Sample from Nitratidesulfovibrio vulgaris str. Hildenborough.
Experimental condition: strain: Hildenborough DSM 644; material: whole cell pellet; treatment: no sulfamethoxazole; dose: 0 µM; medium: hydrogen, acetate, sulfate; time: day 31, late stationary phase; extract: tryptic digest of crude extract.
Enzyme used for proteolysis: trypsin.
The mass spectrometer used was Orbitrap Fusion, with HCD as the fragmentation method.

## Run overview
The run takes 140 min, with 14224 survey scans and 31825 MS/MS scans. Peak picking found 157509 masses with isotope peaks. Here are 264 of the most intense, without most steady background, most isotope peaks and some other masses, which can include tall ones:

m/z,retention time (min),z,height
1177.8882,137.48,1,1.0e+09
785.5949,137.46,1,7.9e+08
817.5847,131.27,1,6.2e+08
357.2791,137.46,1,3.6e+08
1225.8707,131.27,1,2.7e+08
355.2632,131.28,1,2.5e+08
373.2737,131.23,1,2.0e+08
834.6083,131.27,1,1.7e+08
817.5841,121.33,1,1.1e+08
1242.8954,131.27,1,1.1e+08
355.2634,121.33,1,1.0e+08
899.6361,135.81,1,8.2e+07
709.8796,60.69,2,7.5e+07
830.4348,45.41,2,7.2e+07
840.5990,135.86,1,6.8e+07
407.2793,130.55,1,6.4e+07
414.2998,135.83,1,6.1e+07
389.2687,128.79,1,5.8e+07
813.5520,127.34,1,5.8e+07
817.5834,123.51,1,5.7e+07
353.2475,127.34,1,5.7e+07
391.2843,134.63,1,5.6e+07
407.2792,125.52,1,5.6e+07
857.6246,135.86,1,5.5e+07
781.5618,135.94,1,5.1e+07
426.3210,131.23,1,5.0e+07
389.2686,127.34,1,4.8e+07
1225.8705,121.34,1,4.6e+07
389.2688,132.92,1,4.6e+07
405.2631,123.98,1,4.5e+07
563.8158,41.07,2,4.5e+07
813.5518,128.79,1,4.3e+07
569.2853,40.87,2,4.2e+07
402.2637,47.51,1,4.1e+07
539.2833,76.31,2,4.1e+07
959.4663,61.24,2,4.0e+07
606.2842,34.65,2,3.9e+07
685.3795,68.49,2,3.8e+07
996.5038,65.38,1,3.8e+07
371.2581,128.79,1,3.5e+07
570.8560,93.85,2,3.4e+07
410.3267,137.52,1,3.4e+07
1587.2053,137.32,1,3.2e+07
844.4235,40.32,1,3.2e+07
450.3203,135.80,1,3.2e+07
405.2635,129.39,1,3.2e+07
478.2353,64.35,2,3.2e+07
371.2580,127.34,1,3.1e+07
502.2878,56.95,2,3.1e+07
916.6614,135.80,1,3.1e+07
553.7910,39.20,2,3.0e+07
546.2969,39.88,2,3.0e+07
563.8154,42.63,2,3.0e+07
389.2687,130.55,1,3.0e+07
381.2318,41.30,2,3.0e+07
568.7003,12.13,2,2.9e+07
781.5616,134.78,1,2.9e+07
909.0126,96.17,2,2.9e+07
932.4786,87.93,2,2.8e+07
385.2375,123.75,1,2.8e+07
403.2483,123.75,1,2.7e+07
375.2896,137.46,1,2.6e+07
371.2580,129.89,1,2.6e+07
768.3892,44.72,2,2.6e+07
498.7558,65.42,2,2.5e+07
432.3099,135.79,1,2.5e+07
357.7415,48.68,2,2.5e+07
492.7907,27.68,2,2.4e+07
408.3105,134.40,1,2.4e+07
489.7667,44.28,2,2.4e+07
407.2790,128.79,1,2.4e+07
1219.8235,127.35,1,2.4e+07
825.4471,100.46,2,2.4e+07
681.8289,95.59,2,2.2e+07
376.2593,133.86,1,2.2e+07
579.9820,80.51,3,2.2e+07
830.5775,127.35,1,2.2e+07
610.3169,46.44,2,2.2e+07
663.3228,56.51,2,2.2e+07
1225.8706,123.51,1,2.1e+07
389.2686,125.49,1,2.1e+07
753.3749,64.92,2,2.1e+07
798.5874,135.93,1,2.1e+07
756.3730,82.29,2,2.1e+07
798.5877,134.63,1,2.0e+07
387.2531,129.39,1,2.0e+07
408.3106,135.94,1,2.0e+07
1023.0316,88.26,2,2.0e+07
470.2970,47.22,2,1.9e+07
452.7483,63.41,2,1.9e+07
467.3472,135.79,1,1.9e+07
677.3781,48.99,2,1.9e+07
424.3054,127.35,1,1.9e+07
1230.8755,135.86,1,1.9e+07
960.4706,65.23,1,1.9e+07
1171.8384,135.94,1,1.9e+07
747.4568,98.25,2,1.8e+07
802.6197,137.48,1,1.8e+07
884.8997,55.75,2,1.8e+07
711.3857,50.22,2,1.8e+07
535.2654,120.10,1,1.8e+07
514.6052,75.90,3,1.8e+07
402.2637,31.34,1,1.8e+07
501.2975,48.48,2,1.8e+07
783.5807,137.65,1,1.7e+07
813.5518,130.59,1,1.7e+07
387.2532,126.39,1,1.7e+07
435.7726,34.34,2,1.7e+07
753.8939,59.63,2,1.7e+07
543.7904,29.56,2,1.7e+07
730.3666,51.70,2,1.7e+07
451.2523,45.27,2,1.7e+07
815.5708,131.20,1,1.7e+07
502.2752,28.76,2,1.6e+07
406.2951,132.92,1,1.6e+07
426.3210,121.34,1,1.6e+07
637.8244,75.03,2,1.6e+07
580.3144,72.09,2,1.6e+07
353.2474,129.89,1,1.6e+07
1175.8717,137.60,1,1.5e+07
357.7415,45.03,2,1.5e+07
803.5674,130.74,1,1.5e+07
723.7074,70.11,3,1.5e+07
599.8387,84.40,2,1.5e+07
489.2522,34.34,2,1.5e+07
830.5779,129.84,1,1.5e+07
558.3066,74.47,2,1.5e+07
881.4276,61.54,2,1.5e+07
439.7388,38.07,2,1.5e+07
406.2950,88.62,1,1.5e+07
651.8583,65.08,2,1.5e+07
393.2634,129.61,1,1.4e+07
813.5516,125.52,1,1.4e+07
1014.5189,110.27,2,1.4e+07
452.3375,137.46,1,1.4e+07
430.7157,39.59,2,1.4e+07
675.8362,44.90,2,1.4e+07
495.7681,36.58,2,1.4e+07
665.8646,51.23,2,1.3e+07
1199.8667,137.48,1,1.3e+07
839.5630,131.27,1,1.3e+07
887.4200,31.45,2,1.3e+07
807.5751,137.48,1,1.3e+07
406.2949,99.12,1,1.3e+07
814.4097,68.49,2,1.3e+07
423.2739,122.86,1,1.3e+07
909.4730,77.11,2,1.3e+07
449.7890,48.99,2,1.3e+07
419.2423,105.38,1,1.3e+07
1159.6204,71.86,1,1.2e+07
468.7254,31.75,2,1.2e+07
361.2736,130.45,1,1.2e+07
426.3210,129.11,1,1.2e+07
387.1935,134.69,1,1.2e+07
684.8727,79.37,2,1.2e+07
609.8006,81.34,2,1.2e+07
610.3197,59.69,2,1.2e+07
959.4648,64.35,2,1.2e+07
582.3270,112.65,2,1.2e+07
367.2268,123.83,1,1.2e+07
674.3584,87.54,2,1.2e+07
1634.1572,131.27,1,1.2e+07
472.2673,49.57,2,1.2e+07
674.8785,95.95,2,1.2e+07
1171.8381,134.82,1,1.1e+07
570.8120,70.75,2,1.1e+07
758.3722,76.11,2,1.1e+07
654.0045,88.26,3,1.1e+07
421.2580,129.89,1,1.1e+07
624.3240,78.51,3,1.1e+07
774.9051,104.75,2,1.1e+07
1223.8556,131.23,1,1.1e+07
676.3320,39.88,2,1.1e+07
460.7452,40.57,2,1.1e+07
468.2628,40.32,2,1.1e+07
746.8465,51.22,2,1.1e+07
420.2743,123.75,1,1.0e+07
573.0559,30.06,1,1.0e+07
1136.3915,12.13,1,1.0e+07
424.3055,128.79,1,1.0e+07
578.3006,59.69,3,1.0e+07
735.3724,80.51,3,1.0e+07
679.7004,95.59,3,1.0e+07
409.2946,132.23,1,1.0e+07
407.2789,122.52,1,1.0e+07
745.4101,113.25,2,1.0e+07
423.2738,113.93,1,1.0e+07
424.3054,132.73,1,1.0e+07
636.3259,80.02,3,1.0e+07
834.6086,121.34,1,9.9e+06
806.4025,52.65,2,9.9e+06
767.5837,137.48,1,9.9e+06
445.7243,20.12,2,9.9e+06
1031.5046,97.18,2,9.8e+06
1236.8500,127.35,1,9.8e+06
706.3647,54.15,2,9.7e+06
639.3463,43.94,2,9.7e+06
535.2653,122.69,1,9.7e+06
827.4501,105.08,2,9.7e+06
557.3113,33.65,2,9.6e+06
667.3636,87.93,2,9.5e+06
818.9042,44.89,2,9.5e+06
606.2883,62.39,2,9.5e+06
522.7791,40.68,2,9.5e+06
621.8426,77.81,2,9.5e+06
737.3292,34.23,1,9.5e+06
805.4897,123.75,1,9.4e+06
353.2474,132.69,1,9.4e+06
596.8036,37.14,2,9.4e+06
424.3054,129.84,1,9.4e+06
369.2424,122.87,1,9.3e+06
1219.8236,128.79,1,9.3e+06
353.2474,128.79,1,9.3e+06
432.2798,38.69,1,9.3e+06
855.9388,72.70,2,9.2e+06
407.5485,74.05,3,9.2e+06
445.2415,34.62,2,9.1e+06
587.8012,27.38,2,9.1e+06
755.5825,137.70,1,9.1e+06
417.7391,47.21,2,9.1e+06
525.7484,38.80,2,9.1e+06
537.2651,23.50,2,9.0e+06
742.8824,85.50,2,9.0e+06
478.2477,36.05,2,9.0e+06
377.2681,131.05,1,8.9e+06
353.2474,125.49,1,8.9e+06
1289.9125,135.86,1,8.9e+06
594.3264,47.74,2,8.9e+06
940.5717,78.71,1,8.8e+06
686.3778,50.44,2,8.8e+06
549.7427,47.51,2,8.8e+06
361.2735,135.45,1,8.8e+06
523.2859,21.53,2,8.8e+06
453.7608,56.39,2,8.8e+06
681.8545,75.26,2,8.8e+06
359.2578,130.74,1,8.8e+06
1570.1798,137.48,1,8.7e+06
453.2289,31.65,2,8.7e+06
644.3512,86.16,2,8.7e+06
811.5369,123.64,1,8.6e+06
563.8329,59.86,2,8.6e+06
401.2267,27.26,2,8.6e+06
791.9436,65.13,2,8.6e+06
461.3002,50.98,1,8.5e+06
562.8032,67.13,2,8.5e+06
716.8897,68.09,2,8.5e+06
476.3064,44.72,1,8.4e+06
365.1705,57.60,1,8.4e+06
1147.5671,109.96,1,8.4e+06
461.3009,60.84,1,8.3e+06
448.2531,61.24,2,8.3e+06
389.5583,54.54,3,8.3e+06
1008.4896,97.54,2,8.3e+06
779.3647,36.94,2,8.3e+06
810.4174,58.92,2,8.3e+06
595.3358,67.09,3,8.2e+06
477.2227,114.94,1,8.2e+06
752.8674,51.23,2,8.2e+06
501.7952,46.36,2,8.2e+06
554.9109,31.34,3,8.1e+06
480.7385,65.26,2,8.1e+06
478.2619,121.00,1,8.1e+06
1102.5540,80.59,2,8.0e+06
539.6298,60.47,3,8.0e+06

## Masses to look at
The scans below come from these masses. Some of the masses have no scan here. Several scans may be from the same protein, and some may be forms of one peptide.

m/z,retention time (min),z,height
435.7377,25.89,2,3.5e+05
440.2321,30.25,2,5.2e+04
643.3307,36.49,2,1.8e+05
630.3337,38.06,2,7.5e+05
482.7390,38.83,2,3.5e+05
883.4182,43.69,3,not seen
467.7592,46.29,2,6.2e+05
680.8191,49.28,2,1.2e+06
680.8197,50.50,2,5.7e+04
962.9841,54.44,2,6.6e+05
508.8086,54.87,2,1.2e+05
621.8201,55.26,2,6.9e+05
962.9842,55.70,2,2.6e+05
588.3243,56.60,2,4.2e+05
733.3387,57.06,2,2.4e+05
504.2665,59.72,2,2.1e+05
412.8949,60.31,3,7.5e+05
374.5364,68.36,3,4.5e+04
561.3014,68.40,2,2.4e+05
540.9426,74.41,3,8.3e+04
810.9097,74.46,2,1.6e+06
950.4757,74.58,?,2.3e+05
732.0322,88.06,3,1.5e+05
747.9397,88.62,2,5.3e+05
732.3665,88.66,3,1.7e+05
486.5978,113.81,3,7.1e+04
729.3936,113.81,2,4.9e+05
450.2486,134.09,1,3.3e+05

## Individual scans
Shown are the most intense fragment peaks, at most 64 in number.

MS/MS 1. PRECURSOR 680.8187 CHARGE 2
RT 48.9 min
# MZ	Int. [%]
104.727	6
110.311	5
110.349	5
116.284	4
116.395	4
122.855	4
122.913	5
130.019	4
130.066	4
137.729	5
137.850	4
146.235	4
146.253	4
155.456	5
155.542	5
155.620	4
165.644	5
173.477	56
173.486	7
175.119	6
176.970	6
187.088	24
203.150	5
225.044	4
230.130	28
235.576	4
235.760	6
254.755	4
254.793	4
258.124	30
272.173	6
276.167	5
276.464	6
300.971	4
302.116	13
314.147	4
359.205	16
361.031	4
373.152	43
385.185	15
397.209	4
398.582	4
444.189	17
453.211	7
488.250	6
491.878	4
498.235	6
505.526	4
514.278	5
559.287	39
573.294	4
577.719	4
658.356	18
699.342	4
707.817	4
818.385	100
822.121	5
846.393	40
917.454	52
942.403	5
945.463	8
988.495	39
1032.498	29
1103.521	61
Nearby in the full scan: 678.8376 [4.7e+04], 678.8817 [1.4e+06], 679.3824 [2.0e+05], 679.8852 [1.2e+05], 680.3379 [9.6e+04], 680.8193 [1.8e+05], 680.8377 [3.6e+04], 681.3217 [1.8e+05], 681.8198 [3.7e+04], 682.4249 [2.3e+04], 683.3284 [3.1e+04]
Rank 1: AWDAVC(cam)VAESPR
Assignment confidence: confident, 99%
Also possible: none close
Protein: 2-isopropylmalate synthase (leuA, Q726X5)
Peaks accounted for:
175.119: y1
230.130: a2
258.124: b2
272.173: y2
302.116: int WD
359.205: y3
373.152: b3
444.189: b4
488.250: y4
559.287: y5
658.356: y6
818.385: y7
917.454: y8
988.495: y9
1103.521: y10
Probably co-isolated: VDISVSNMTHTR, charge 2, m/z 680.34; its peaks: y2 276.167, y4 514.278, y7 846.393, y8 945.463, y9 1032.498

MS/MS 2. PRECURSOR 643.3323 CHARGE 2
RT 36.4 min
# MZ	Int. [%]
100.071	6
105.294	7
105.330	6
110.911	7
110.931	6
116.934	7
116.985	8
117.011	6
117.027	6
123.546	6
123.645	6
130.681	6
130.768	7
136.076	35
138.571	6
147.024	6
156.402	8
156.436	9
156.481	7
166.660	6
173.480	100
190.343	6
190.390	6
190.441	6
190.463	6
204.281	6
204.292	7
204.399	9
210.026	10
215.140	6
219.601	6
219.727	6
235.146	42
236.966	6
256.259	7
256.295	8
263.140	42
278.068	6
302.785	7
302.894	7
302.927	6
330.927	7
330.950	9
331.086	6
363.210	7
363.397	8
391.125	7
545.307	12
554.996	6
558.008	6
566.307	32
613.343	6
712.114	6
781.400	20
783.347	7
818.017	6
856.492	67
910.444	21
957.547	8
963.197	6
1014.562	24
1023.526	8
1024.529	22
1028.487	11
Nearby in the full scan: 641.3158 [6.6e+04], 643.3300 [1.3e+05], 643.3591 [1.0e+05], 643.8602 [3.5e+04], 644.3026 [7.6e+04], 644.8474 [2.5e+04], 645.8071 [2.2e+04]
Rank 1: YVIENTPNAHK
Assignment confidence: fairly confident, 90%
Also possible: none close
Protein: 2-isopropylmalate synthase (leuA, Q726X5)
Peaks accounted for:
136.076: imm(Y)
235.146: a2
263.140: b2
566.307: y5
781.400: y7
910.444: y8
1023.526: y9
Probably co-isolated: ASIGTPLTPTATR, charge 2, m/z 643.36; its peaks: y5 545.307, y8 856.492, y9 957.547, y10 1014.562

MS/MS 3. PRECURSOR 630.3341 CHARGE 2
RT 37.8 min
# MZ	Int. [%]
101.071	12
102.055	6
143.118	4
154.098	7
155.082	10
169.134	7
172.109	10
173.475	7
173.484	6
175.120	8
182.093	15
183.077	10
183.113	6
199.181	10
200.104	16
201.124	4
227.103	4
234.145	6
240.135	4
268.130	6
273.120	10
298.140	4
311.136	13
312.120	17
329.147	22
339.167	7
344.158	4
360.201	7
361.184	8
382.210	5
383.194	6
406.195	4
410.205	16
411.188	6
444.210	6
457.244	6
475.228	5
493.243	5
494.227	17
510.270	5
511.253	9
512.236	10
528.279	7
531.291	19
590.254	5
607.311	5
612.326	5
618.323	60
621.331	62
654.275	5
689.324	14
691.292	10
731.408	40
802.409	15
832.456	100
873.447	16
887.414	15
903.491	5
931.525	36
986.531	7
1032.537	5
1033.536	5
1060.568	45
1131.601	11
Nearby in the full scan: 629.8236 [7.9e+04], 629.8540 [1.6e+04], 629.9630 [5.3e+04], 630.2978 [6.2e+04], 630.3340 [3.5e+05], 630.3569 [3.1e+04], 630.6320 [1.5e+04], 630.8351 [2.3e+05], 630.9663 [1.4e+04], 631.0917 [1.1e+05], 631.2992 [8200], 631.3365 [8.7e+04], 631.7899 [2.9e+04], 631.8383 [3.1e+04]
Rank 1: QAEVTISGIGER
Assignment confidence: confident, 99%
Also possible: none close
Protein: 2-isopropylmalate synthase (leuA, Q726X5)
Peaks accounted for:
101.071: a1
102.055: imm(E)
172.109: a2
175.120: y1
182.093: b2-H2O
183.077: b2-NH3
183.113: int VT-H2O
200.104: b2
201.124: int VT
311.136: b3-H2O
312.120: b3-NH3
329.147: b3
344.158: y3-NH3
361.184: y3
410.205: b4-H2O
411.188: b4-NH3
457.244: y4-NH3
511.253: b5-H2O
512.236: b5-NH3
531.291: y5
618.323: y6
621.331: precursor-H2O²⁺
731.408: y7
832.456: y8
931.525: y9
1060.568: y10
1131.601: y11
Probably co-isolated: SGQLAIVDDQGR, charge 2, m/z 629.82; its peaks: b3 273.120, y3 360.201, y4 475.228, y5 590.254, y6 689.324, y7 802.409, y8 873.447, y9 986.531

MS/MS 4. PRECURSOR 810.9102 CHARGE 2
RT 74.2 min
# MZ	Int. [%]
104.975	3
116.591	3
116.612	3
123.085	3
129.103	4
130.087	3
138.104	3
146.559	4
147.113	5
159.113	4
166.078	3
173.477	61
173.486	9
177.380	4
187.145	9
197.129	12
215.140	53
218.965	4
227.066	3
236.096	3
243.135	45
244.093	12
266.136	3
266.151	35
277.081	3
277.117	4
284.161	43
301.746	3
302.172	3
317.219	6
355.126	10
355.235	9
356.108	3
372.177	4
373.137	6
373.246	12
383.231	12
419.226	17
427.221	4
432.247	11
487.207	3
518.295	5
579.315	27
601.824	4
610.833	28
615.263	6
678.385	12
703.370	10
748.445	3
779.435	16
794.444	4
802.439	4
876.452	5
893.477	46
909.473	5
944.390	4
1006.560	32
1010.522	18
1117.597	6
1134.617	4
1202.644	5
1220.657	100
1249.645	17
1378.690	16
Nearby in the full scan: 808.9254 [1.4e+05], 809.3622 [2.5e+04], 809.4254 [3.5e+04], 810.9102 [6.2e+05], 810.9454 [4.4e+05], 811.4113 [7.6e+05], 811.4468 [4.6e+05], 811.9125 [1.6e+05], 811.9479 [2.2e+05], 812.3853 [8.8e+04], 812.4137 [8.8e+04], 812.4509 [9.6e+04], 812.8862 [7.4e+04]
Rank 1: LEEDQLNTVFDAVK
Assignment confidence: confident, 99%
Also possible: none close
Protein: 2-isopropylmalate synthase (leuA, Q726X5)
Peaks accounted for:
129.103: y1-H2O
130.087: y1-NH3
147.113: y1
215.140: a2
243.135: b2
317.219: y3
355.126: int EDQ-H2O
372.177: b3
373.137: int EDQ
432.247: y4
487.207: b4
579.315: y5
615.263: b5
678.385: y6
779.435: y7
876.452: y8-NH3
893.477: y8
1006.560: y9
1117.597: y10-NH3
1134.617: y10
1249.645: y11
1378.690: y12

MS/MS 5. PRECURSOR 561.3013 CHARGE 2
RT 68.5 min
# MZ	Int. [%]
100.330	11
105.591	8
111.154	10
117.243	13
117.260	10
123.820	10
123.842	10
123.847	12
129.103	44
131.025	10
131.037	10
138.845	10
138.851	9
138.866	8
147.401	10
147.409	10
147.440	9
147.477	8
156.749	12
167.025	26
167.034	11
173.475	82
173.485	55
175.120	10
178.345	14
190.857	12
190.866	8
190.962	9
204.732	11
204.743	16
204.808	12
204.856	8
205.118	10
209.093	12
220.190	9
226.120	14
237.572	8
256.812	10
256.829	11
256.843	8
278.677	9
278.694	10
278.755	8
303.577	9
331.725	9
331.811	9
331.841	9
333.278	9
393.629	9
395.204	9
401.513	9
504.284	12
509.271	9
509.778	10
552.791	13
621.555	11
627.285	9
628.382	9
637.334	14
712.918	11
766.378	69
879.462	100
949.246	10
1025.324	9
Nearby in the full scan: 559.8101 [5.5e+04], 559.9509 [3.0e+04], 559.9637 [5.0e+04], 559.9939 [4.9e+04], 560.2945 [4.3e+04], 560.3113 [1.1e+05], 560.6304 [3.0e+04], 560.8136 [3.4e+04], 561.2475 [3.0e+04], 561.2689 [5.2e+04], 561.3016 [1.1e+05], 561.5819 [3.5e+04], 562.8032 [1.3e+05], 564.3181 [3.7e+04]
Rank 1: NKLEELGYR
Assignment confidence: confident, 99%
Also possible: none close
Protein: 2-isopropylmalate synthase (leuA, Q726X5)
Peaks accounted for:
175.120: y1
226.120: b2-NH3
395.204: y3
504.284: y8²⁺
552.791: precursor-NH3²⁺
637.334: y5
766.378: y6
879.462: y7

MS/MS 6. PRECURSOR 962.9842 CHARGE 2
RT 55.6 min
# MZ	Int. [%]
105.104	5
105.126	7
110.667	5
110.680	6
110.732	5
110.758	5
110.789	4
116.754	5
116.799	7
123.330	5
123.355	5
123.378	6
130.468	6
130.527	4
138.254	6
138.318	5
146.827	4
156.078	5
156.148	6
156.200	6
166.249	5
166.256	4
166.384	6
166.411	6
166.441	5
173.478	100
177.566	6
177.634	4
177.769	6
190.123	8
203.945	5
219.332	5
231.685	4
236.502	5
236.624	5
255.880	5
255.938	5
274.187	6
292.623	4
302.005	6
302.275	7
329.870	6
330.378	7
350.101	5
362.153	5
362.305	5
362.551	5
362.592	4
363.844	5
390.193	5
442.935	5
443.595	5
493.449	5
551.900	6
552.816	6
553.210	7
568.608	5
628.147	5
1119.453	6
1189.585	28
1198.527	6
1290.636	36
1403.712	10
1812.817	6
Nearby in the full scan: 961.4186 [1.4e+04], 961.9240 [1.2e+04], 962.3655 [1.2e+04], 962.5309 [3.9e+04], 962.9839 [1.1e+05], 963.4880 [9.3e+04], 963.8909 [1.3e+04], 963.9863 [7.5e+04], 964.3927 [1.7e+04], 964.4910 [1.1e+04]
Rank 1: YSVTAITGGTDAQGEVTVR
Assignment confidence: tentative, 60%
Also possible: none close
Protein: 2-isopropylmalate synthase (leuA, Q726X5), if the peptide is right
Peaks accounted for:
274.187: y2
1189.585: y12
1290.636: y13
1403.712: y14

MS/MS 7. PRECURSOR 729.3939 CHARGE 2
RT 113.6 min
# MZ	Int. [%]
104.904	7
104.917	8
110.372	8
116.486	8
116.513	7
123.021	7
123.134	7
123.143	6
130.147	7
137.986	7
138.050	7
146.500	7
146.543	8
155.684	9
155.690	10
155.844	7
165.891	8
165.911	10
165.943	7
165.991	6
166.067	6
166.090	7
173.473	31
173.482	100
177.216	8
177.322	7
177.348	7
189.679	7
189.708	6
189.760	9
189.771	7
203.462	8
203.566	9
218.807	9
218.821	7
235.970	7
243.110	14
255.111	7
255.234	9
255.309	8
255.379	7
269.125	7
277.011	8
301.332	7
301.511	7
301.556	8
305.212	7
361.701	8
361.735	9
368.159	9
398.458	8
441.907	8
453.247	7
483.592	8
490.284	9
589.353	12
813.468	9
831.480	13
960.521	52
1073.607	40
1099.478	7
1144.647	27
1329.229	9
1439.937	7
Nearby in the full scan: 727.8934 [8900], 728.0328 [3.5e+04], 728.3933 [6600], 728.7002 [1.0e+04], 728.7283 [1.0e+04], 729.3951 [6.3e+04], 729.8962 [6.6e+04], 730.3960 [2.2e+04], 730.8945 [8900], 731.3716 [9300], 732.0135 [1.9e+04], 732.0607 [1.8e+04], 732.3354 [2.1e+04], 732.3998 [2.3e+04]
Rank 1: AGNAALEELVMALR
Assignment confidence: confident, 99%
Also possible: none close
Protein: 2-isopropylmalate synthase (leuA, Q726X5)
Peaks accounted for:
243.110: b3
368.159: b5-NH3
490.284: y4
589.353: y5
813.468: y7-H2O
831.480: y7
960.521: y8
1073.607: y9
1144.647: y10

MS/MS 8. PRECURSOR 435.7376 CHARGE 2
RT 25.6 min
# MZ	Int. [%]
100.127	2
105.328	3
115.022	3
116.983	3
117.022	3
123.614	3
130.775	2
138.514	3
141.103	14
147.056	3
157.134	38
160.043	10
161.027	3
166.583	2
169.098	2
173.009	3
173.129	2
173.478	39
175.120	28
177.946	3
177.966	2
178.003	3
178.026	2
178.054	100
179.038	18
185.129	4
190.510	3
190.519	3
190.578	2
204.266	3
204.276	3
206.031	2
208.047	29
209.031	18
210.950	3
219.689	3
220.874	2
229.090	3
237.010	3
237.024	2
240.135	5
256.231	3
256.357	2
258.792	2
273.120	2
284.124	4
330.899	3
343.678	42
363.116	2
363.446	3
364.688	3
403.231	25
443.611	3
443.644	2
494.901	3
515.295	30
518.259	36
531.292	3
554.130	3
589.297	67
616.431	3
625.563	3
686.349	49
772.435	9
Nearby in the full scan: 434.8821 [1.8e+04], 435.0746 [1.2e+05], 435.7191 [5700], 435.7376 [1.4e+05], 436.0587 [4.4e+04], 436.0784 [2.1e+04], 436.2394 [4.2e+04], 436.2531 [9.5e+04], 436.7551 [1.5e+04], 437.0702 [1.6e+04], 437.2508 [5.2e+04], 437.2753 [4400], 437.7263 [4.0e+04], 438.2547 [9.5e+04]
Rank 1: ALPADIDR
Assignment confidence: confident, 98%
Also possible: none close
Protein: 2-isopropylmalate synthase (leuA, Q726X5)
Peaks accounted for:
141.103: int PA-CO
157.134: a2
169.098: int PA
175.120: y1
185.129: b2
273.120: y2-NH3
284.124: int PAD
343.678: y6²⁺
403.231: y3
518.259: y4
589.297: y5
686.349: y6

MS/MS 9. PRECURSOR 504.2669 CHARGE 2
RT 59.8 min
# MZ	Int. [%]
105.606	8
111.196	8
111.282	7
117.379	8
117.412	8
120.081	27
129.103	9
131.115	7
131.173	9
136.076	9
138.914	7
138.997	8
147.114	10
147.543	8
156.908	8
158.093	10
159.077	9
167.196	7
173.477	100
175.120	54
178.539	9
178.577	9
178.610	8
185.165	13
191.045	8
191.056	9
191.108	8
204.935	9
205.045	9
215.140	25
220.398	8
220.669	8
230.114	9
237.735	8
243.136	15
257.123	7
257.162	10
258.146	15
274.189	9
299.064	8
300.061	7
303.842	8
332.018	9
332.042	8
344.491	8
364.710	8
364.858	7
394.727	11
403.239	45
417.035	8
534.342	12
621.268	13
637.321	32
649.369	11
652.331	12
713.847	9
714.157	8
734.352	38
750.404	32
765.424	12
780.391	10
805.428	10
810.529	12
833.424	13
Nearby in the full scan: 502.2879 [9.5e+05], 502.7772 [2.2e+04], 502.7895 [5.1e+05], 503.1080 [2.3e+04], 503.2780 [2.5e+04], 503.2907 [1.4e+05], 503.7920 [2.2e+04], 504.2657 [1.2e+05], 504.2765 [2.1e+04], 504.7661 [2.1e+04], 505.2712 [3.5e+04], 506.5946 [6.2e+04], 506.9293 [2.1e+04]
Rank 1: SDRDFLVR
Assignment confidence: confident, 99%
Also possible: none close
Protein: 2-isopropylmalate synthase (leuA, Q726X5)
Peaks accounted for:
120.081: imm(F)
158.093: y1-NH3
175.120: y1
257.162: y2-NH3
274.189: y2
394.727: y6-NH3²⁺
403.239: y6²⁺
534.342: y4
621.268: b5
649.369: y5
734.352: b6
805.428: a7
833.424: b7

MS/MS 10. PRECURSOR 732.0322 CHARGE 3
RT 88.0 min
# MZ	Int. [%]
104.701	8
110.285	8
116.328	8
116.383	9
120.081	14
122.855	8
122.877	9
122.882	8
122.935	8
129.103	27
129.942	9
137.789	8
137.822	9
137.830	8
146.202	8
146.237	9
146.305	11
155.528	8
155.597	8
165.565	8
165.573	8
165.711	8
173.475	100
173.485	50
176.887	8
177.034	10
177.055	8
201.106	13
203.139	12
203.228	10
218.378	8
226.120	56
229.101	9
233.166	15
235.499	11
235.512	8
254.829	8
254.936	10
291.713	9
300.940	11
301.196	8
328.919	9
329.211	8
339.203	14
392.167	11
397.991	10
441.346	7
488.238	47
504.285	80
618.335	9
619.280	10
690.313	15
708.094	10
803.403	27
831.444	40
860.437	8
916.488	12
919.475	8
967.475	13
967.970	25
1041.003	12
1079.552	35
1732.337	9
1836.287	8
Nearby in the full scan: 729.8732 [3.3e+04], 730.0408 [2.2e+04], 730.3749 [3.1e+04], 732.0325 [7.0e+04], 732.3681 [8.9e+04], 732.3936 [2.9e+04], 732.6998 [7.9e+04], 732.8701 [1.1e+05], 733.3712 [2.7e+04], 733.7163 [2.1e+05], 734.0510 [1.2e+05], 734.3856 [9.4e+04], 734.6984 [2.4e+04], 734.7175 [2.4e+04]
Rank 1: IFDTTLRDGEQSPGATMNIK
Assignment confidence: tentative, 60%
Also possible: none close
Protein: 2-isopropylmalate synthase (leuA, Q726X5), if the peptide is right
Peaks accounted for:
120.081: imm(F)
129.103: y1-H2O
233.166: a2
831.444: y8
967.475: y18²⁺
967.970: y18²⁺ 13C
1041.003: y19²⁺

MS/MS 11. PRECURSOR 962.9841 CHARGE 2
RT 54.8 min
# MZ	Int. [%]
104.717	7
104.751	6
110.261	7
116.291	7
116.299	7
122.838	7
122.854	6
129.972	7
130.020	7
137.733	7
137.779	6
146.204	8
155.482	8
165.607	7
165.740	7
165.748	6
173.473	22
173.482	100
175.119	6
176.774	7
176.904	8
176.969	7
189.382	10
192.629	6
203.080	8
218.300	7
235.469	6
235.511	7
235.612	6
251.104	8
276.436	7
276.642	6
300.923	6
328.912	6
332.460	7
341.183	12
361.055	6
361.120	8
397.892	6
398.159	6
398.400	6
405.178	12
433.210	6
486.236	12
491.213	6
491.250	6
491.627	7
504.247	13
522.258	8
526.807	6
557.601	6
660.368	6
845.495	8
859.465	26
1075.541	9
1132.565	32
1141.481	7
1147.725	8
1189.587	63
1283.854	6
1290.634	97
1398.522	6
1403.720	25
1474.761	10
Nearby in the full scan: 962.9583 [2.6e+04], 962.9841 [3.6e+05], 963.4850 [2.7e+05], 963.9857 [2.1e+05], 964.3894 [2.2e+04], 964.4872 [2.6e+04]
Rank 1: YSVTAITGGTDAQGEVTVR
Assignment confidence: confident, 99%
Also possible: none close
Protein: 2-isopropylmalate synthase (leuA, Q726X5)
Peaks accounted for:
175.119: y1
251.104: b2
433.210: b4-H2O
504.247: b5-H2O
522.258: b5
660.368: y6
859.465: y8
1075.541: y10
1132.565: y11
1189.587: y12
1290.634: y13
1403.720: y14
1474.761: y15

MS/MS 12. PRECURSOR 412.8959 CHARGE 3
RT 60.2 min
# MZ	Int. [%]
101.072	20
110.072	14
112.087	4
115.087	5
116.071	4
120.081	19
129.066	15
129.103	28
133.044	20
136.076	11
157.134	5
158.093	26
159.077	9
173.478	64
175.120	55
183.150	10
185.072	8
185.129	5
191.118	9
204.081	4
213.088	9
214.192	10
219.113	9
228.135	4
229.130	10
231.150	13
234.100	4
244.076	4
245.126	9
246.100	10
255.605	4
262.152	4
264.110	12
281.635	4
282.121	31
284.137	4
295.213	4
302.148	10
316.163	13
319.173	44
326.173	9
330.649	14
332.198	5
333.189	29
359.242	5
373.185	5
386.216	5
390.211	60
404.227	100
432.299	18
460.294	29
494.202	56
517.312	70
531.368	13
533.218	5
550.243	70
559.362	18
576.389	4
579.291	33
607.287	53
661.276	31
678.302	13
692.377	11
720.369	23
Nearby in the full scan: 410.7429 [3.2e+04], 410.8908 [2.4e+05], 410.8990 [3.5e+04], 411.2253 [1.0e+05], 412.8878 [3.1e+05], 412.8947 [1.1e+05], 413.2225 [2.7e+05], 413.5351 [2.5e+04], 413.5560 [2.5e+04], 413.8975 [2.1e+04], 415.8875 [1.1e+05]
Rank 1: GSHPDIIIASAR
Assignment confidence: confident, 99%
Also possible: none close
Protein: 2-isopropylmalate synthase (leuA, Q726X5)
Peaks accounted for:
110.072: imm(H)
112.087: imm(R-NH3)
157.134: int IA-CO
158.093: y1-NH3
159.077: int AS
175.120: y1
185.129: int IA
213.088: int PD
229.130: y2-NH3
264.110: b3-H2O
282.121: b3
316.163: y3-NH3
326.173: int PDI
333.189: y3
386.216: y4-H2O
404.227: y4
494.202: b5
517.312: y5
579.291: a6
607.287: b6
692.377: a7
720.369: b7
Probably co-isolated: KIAFVQC(cam)AGSR, charge 3, m/z 412.89; its peaks: y2 262.152, y3 319.173, y4 390.211, b4 460.294, y5 550.243, b5 559.362, y6 678.302

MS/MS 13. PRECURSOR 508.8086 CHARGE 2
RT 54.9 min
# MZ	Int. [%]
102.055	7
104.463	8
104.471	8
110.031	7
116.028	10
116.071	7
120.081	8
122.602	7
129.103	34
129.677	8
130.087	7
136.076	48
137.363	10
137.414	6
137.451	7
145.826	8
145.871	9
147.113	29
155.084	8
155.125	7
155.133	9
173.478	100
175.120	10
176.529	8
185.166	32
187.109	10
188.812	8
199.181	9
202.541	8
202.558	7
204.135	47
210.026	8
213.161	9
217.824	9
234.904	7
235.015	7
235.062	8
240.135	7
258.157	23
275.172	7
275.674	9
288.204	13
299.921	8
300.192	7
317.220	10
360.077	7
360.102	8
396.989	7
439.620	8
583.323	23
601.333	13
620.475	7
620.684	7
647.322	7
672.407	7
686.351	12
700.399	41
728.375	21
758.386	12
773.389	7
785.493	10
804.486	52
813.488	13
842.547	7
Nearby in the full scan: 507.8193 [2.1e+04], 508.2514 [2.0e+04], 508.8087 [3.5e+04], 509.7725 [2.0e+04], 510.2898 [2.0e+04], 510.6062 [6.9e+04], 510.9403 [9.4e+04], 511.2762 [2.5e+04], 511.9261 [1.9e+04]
Rank 1: TRTELVLGK
Assignment confidence: confident, 99%
Also possible: none close
Protein: 2-isopropylmalate synthase (leuA, Q726X5)
Peaks accounted for:
102.055: imm(E)
129.103: y1-H2O
130.087: y1-NH3
147.113: y1
187.109: y2-NH3
204.135: y2
258.157: b2
300.192: y3-NH3
317.220: y3
583.323: b5-H2O
601.333: b5
672.407: a6
700.399: b6
785.493: a7
813.488: b7

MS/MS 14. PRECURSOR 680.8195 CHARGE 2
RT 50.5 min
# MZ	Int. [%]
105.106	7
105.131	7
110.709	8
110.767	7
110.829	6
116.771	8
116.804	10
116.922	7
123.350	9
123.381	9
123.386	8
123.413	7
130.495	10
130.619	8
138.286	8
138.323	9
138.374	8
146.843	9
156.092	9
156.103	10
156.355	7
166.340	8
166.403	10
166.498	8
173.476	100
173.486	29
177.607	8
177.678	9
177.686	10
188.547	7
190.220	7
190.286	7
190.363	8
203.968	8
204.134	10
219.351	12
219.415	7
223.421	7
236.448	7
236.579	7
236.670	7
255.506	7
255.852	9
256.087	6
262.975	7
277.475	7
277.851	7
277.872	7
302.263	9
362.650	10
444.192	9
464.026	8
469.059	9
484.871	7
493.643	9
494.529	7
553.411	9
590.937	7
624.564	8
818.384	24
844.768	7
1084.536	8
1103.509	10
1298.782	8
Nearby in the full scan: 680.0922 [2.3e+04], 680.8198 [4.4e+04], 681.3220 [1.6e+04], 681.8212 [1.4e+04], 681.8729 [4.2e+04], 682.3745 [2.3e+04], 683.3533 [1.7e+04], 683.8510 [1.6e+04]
The same precursor as scan 1, but 2 min later. Recurring here: scan 1's b4, y7 and y10.
Rank 1: AWDAVC(cam)VAESPR
Assignment confidence: fairly confident, 90%
Also possible: none close
Protein: 2-isopropylmalate synthase (leuA, Q726X5)
Peaks accounted for:
444.192: b4
818.384: y7
1103.509: y10

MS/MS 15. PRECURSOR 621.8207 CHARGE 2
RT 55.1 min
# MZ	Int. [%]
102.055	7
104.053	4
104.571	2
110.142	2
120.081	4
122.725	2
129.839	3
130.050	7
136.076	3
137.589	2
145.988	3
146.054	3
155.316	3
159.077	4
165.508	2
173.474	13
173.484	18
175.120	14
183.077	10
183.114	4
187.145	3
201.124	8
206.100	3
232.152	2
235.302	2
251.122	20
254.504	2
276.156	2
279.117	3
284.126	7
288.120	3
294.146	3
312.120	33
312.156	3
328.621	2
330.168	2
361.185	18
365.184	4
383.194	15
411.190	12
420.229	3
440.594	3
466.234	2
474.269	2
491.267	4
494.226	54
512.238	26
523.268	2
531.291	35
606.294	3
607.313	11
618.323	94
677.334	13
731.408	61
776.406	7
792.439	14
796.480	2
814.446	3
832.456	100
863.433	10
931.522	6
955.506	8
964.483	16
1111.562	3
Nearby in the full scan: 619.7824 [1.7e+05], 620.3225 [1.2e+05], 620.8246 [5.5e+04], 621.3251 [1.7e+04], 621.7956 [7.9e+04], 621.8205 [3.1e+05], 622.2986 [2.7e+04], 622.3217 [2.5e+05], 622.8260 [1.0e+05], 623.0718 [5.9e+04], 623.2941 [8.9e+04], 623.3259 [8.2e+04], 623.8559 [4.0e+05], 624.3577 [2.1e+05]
Relative to scan 3, the neutral mass is about 17.03 Da lighter. Shared peaks include that scan's y1, y3, y5, y6, y7, y8 and y9. Moved by the same mass: that scan's b2 to 183.077, b3 to 312.120.
Rank 1: (pyro)-QAEVTISGIGER
Assignment confidence: confident, 99%
Also possible: none close
Protein: 2-isopropylmalate synthase (leuA, Q726X5)
Peaks accounted for:
102.055: imm(E)
175.120: y1
183.077: b2
183.114: int VT-H2O
201.124: int VT
284.126: a3
312.120: b3
312.156: int EVT-H2O
330.168: int EVT
361.185: y3
383.194: a4
411.190: b4
474.269: y4
494.226: b5-H2O
512.238: b5
531.291: y5
607.313: b6-H2O
618.323: y6
731.408: y7
814.446: y8-H2O
832.456: y8
931.522: y9
Probably co-isolated: MFTSVADAC(cam)LK, charge 2, m/z 621.80; its peaks: b2 279.117, y3 420.229, y4 491.267, y5 606.294, y6 677.334, y7 776.406, y8 863.433, y9 964.483

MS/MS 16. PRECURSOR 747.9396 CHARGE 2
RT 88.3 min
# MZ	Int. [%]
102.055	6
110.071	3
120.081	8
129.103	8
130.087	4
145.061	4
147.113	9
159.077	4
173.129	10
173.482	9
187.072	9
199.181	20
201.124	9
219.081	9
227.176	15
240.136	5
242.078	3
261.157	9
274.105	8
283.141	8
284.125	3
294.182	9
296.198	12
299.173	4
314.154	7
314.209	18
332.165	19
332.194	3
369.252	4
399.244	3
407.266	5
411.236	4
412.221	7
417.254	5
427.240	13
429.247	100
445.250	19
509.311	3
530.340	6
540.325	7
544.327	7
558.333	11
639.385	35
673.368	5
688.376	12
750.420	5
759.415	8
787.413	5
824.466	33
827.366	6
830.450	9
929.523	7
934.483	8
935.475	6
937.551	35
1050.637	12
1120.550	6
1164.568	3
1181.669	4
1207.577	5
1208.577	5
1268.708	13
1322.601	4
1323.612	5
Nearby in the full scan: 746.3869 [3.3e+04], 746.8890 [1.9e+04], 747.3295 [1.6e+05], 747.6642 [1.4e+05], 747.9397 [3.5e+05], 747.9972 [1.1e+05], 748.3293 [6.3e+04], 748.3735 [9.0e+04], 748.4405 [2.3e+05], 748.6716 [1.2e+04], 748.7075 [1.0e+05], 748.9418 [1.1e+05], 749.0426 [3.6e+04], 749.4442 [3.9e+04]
Rank 1: LLSMIIGQPIPANK
Assignment confidence: confident, 99%
Also possible: none close
Protein: 2-isopropylmalate synthase (leuA, Q726X5)
Peaks accounted for:
129.103: y1-H2O
130.087: y1-NH3
147.113: y1
173.129: int LS-CO
199.181: a2
201.124: int LS
219.081: int SM
227.176: b2
261.157: y2
283.141: int GQP
296.198: b3-H2O
299.173: int IGQ
314.154: int LSM-H2O
314.209: b3
332.165: int LSM
332.194: y3
411.236: y4-H2O
412.221: y4-NH3
417.254: a4
427.240: b4-H2O
429.247: y4
445.250: b4
530.340: a5
540.325: b5-H2O
558.333: b5
639.385: y6
750.420: y7-NH3
824.466: y8
937.551: y9
1050.637: y10
1181.669: y11
1268.708: y12

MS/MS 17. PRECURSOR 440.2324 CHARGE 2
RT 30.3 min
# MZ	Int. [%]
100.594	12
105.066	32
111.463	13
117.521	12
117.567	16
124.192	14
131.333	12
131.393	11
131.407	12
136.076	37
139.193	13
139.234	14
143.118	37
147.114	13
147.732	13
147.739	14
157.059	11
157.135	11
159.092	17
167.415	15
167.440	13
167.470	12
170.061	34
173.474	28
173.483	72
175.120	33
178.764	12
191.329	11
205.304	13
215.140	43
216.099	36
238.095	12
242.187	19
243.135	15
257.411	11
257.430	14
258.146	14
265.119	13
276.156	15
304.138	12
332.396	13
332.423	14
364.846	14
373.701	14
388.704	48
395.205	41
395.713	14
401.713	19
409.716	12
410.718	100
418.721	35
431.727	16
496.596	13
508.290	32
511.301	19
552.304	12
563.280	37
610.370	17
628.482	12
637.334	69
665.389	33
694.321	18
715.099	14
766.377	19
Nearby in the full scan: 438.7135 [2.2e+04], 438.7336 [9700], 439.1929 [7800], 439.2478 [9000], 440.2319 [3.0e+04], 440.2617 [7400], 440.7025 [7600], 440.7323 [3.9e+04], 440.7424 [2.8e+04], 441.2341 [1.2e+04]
Relative to scan 5, this peptide measures about 242.14 Da lighter. The peaks in common include scan 5's y1, y3, y5 and y6.
Rank 1: LEELGYR
Assignment confidence: confident, 98%
Also possible: none close
Protein: 2-isopropylmalate synthase (leuA, Q726X5)
Peaks accounted for:
136.076: imm(Y)
175.120: y1
215.140: a2
243.135: b2
395.205: y3
508.290: y4
637.334: y5
766.377: y6

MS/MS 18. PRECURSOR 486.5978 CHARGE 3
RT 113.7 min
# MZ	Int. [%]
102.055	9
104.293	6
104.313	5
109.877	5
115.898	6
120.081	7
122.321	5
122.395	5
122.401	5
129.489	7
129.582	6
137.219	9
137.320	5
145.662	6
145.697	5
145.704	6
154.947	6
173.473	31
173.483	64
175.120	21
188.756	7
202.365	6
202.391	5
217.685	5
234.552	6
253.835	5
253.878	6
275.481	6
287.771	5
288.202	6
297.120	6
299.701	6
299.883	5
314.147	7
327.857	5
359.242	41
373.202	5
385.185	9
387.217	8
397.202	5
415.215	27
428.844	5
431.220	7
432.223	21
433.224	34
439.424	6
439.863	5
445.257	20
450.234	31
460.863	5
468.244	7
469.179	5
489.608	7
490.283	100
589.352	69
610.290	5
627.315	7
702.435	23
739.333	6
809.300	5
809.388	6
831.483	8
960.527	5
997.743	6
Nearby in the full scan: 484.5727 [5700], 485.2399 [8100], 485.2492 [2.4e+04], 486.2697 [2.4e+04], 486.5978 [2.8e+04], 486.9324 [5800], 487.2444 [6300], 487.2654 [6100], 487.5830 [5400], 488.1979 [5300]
Same neutral mass as scan 7, at another charge and at about the same time. The peaks in common include that scan's y4, y5, y7 and y8.
Rank 1: AGNAALEELVMALR
Assignment confidence: confident, 99%
Also possible: none close
Protein: 2-isopropylmalate synthase (leuA, Q726X5)
Peaks accounted for:
102.055: imm(E)
175.120: y1
288.202: y2
297.120: b4-NH3
314.147: b4
359.242: y3
385.185: b5
490.283: y4
589.352: y5
610.290: b7-NH3
627.315: b7
702.435: y6
739.333: b8-NH3
831.483: y7
960.527: y8

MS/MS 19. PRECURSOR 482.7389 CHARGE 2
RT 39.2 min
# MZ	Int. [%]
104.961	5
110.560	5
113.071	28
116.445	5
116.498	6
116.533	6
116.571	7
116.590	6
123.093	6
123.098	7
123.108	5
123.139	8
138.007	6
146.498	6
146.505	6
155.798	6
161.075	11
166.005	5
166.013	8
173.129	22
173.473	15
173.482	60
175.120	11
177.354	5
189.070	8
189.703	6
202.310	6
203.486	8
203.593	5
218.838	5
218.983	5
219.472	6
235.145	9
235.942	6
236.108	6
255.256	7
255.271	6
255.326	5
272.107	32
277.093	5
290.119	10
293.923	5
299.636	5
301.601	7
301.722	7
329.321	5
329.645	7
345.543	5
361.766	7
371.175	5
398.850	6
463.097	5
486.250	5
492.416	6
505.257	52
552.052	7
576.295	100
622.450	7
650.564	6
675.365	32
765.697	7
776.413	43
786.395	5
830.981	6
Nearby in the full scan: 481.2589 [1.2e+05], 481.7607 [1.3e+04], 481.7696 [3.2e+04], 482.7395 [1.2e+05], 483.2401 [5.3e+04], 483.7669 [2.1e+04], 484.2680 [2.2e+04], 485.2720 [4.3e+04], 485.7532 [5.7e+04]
Rank 1: GMTVAGLC(cam)R
Assignment confidence: confident, 99%
Also possible: none close
Protein: 2-isopropylmalate synthase (leuA, Q726X5)
Peaks accounted for:
161.075: a2
175.120: y1
189.070: b2
272.107: b3-H2O
290.119: b3
371.175: b4-H2O
505.257: y4
576.295: y5
675.365: y6
776.413: y7

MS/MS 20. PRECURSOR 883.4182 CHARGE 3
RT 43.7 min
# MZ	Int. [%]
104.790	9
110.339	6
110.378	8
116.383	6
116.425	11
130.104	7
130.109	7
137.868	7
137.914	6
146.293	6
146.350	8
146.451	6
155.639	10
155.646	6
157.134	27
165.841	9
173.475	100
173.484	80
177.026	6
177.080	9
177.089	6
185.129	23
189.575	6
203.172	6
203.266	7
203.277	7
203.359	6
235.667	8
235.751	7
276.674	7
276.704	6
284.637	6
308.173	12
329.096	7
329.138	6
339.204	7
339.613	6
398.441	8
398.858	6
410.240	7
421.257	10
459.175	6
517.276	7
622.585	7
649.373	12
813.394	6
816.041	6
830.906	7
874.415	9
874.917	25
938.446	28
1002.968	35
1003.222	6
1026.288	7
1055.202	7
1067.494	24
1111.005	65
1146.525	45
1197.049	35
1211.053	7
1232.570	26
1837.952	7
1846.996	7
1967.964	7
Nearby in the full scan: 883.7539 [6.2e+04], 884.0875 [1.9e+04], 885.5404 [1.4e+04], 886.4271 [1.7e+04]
Rank 1: no peptide assigned

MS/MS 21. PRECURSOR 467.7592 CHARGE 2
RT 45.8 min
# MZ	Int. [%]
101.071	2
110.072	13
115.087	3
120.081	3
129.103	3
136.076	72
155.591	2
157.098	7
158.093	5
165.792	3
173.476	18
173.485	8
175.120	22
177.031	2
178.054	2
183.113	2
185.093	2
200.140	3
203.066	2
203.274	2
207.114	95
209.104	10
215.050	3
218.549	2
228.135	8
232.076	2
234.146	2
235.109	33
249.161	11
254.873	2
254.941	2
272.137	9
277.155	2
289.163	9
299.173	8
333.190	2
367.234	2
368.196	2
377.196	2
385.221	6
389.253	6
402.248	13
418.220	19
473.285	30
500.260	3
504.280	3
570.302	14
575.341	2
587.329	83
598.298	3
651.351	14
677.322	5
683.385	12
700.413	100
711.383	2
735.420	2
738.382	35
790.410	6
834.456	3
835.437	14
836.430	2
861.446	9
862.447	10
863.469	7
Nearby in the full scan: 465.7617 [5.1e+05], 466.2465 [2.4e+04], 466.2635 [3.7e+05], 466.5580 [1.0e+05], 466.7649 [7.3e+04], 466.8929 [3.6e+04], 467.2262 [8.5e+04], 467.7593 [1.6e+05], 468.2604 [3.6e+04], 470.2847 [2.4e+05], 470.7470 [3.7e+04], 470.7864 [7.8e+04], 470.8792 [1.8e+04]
Rank 1: AYLNALNR
Assignment confidence: confident, 99%
Also possible: none close
Protein: 2-isopropylmalate synthase (leuA, Q726X5)
Peaks accounted for:
136.076: imm(Y)
158.093: y1-NH3
175.120: y1
200.140: int LN-CO
207.114: a2
228.135: int LN
235.109: b2
249.161: int YL-CO
272.137: y2-NH3
277.155: int YL
289.163: y2
299.173: int LNA
385.221: y3-NH3
402.248: y3
473.285: y4
570.302: y5-NH3
587.329: y5
683.385: y6-NH3
700.413: y6
863.469: y7
Probably co-isolated: AC(cam)PAHAISQETGR, charge 3, m/z 466.56; its peaks: b2 232.076, y3 333.190, y6 677.322, y7 790.410, y8 861.446

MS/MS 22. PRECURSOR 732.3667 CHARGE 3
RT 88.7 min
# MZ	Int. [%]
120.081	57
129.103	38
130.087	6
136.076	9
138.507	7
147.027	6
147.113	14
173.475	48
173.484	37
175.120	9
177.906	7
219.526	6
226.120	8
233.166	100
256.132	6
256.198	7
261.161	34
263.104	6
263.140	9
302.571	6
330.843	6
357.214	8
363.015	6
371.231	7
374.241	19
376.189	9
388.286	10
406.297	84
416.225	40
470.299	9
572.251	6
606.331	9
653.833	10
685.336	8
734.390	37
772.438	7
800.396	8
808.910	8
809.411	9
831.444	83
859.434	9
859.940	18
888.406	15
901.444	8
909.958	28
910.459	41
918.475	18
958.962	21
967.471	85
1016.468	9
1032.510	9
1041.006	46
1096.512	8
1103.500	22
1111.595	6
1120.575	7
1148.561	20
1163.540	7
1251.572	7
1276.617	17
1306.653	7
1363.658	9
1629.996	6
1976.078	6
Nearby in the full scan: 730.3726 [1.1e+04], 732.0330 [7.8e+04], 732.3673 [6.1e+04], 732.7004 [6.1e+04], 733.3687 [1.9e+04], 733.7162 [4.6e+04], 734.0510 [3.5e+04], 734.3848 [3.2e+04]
Rank 1: IFDTTLRDGEQSPGATMNIK selected as M+1
Assignment confidence: confident, 99%
Also possible: none close
Protein: 2-isopropylmalate synthase (leuA, Q726X5)
Peaks accounted for:
120.081: imm(F)
129.103: y1-H2O
130.087: y1-NH3
147.113: y1
226.120: int PGA
233.166: a2
261.161: b2
263.104: int FD
357.214: y3-NH3
374.241: y3
376.189: b3
416.225: y8²⁺
572.251: int PGATMN
606.331: y5
734.390: y7
800.396: y15-NH3²⁺
808.910: y15²⁺
809.411: y15²⁺ 13C
831.444: y8
859.434: y16²⁺
859.940: y16²⁺ 13C
901.444: y9-NH3
909.958: y17²⁺
910.459: y17²⁺ 13C
918.475: y9
967.471: y18²⁺
1041.006: y19²⁺
1120.575: a10
1148.561: b10
1276.617: b11
1363.658: b12

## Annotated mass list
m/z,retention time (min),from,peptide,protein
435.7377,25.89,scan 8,ALPADIDR,leuA
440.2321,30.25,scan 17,LEELGYR,leuA
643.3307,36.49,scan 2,YVIENTPNAHK,leuA
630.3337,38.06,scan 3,QAEVTISGIGER,leuA
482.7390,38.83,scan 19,GMTVAGLC(cam)R,leuA
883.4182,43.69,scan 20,not assigned,-
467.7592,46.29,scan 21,AYLNALNR,leuA
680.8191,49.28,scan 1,AWDAVC(cam)VAESPR,leuA
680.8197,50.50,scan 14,AWDAVC(cam)VAESPR,leuA
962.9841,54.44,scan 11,YSVTAITGGTDAQGEVTVR,leuA
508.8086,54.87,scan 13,TRTELVLGK,leuA
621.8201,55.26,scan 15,(pyro)-QAEVTISGIGER,leuA
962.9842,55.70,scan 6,YSVTAITGGTDAQGEVTVR (uncertain),"leuA, if the peptide is right"
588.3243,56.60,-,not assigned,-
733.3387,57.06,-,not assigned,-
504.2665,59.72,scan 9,SDRDFLVR,leuA
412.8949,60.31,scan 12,GSHPDIIIASAR,leuA
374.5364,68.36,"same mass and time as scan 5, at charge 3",NKLEELGYR,leuA
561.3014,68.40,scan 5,NKLEELGYR,leuA
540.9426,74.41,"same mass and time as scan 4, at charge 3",LEEDQLNTVFDAVK,leuA
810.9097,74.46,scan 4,LEEDQLNTVFDAVK,leuA
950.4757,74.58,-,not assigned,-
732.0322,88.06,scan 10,IFDTTLRDGEQSPGATMNIK (uncertain),"leuA, if the peptide is right"
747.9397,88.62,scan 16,LLSMIIGQPIPANK,leuA
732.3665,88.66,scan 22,IFDTTLRDGEQSPGATMNIK selected as M+1,leuA
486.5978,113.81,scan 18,AGNAALEELVMALR,leuA
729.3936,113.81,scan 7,AGNAALEELVMALR,leuA
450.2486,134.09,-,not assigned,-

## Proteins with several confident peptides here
- Scans 1, 2, 3, 4, 5, 7, 8, 9, 11, 12, 13, 14, 15, 16, 17, 18, 19, 21 and 22: 16 peptides of 2-isopropylmalate synthase (leuA, Q726X5). These scans cover residues 7-26, 67-95, 146-153, 186-196, 224-249, 272-285, 322-330, 339-361, 449-467 and 479-498 of its 509 residues. Scans 6 and 10 may belong here too.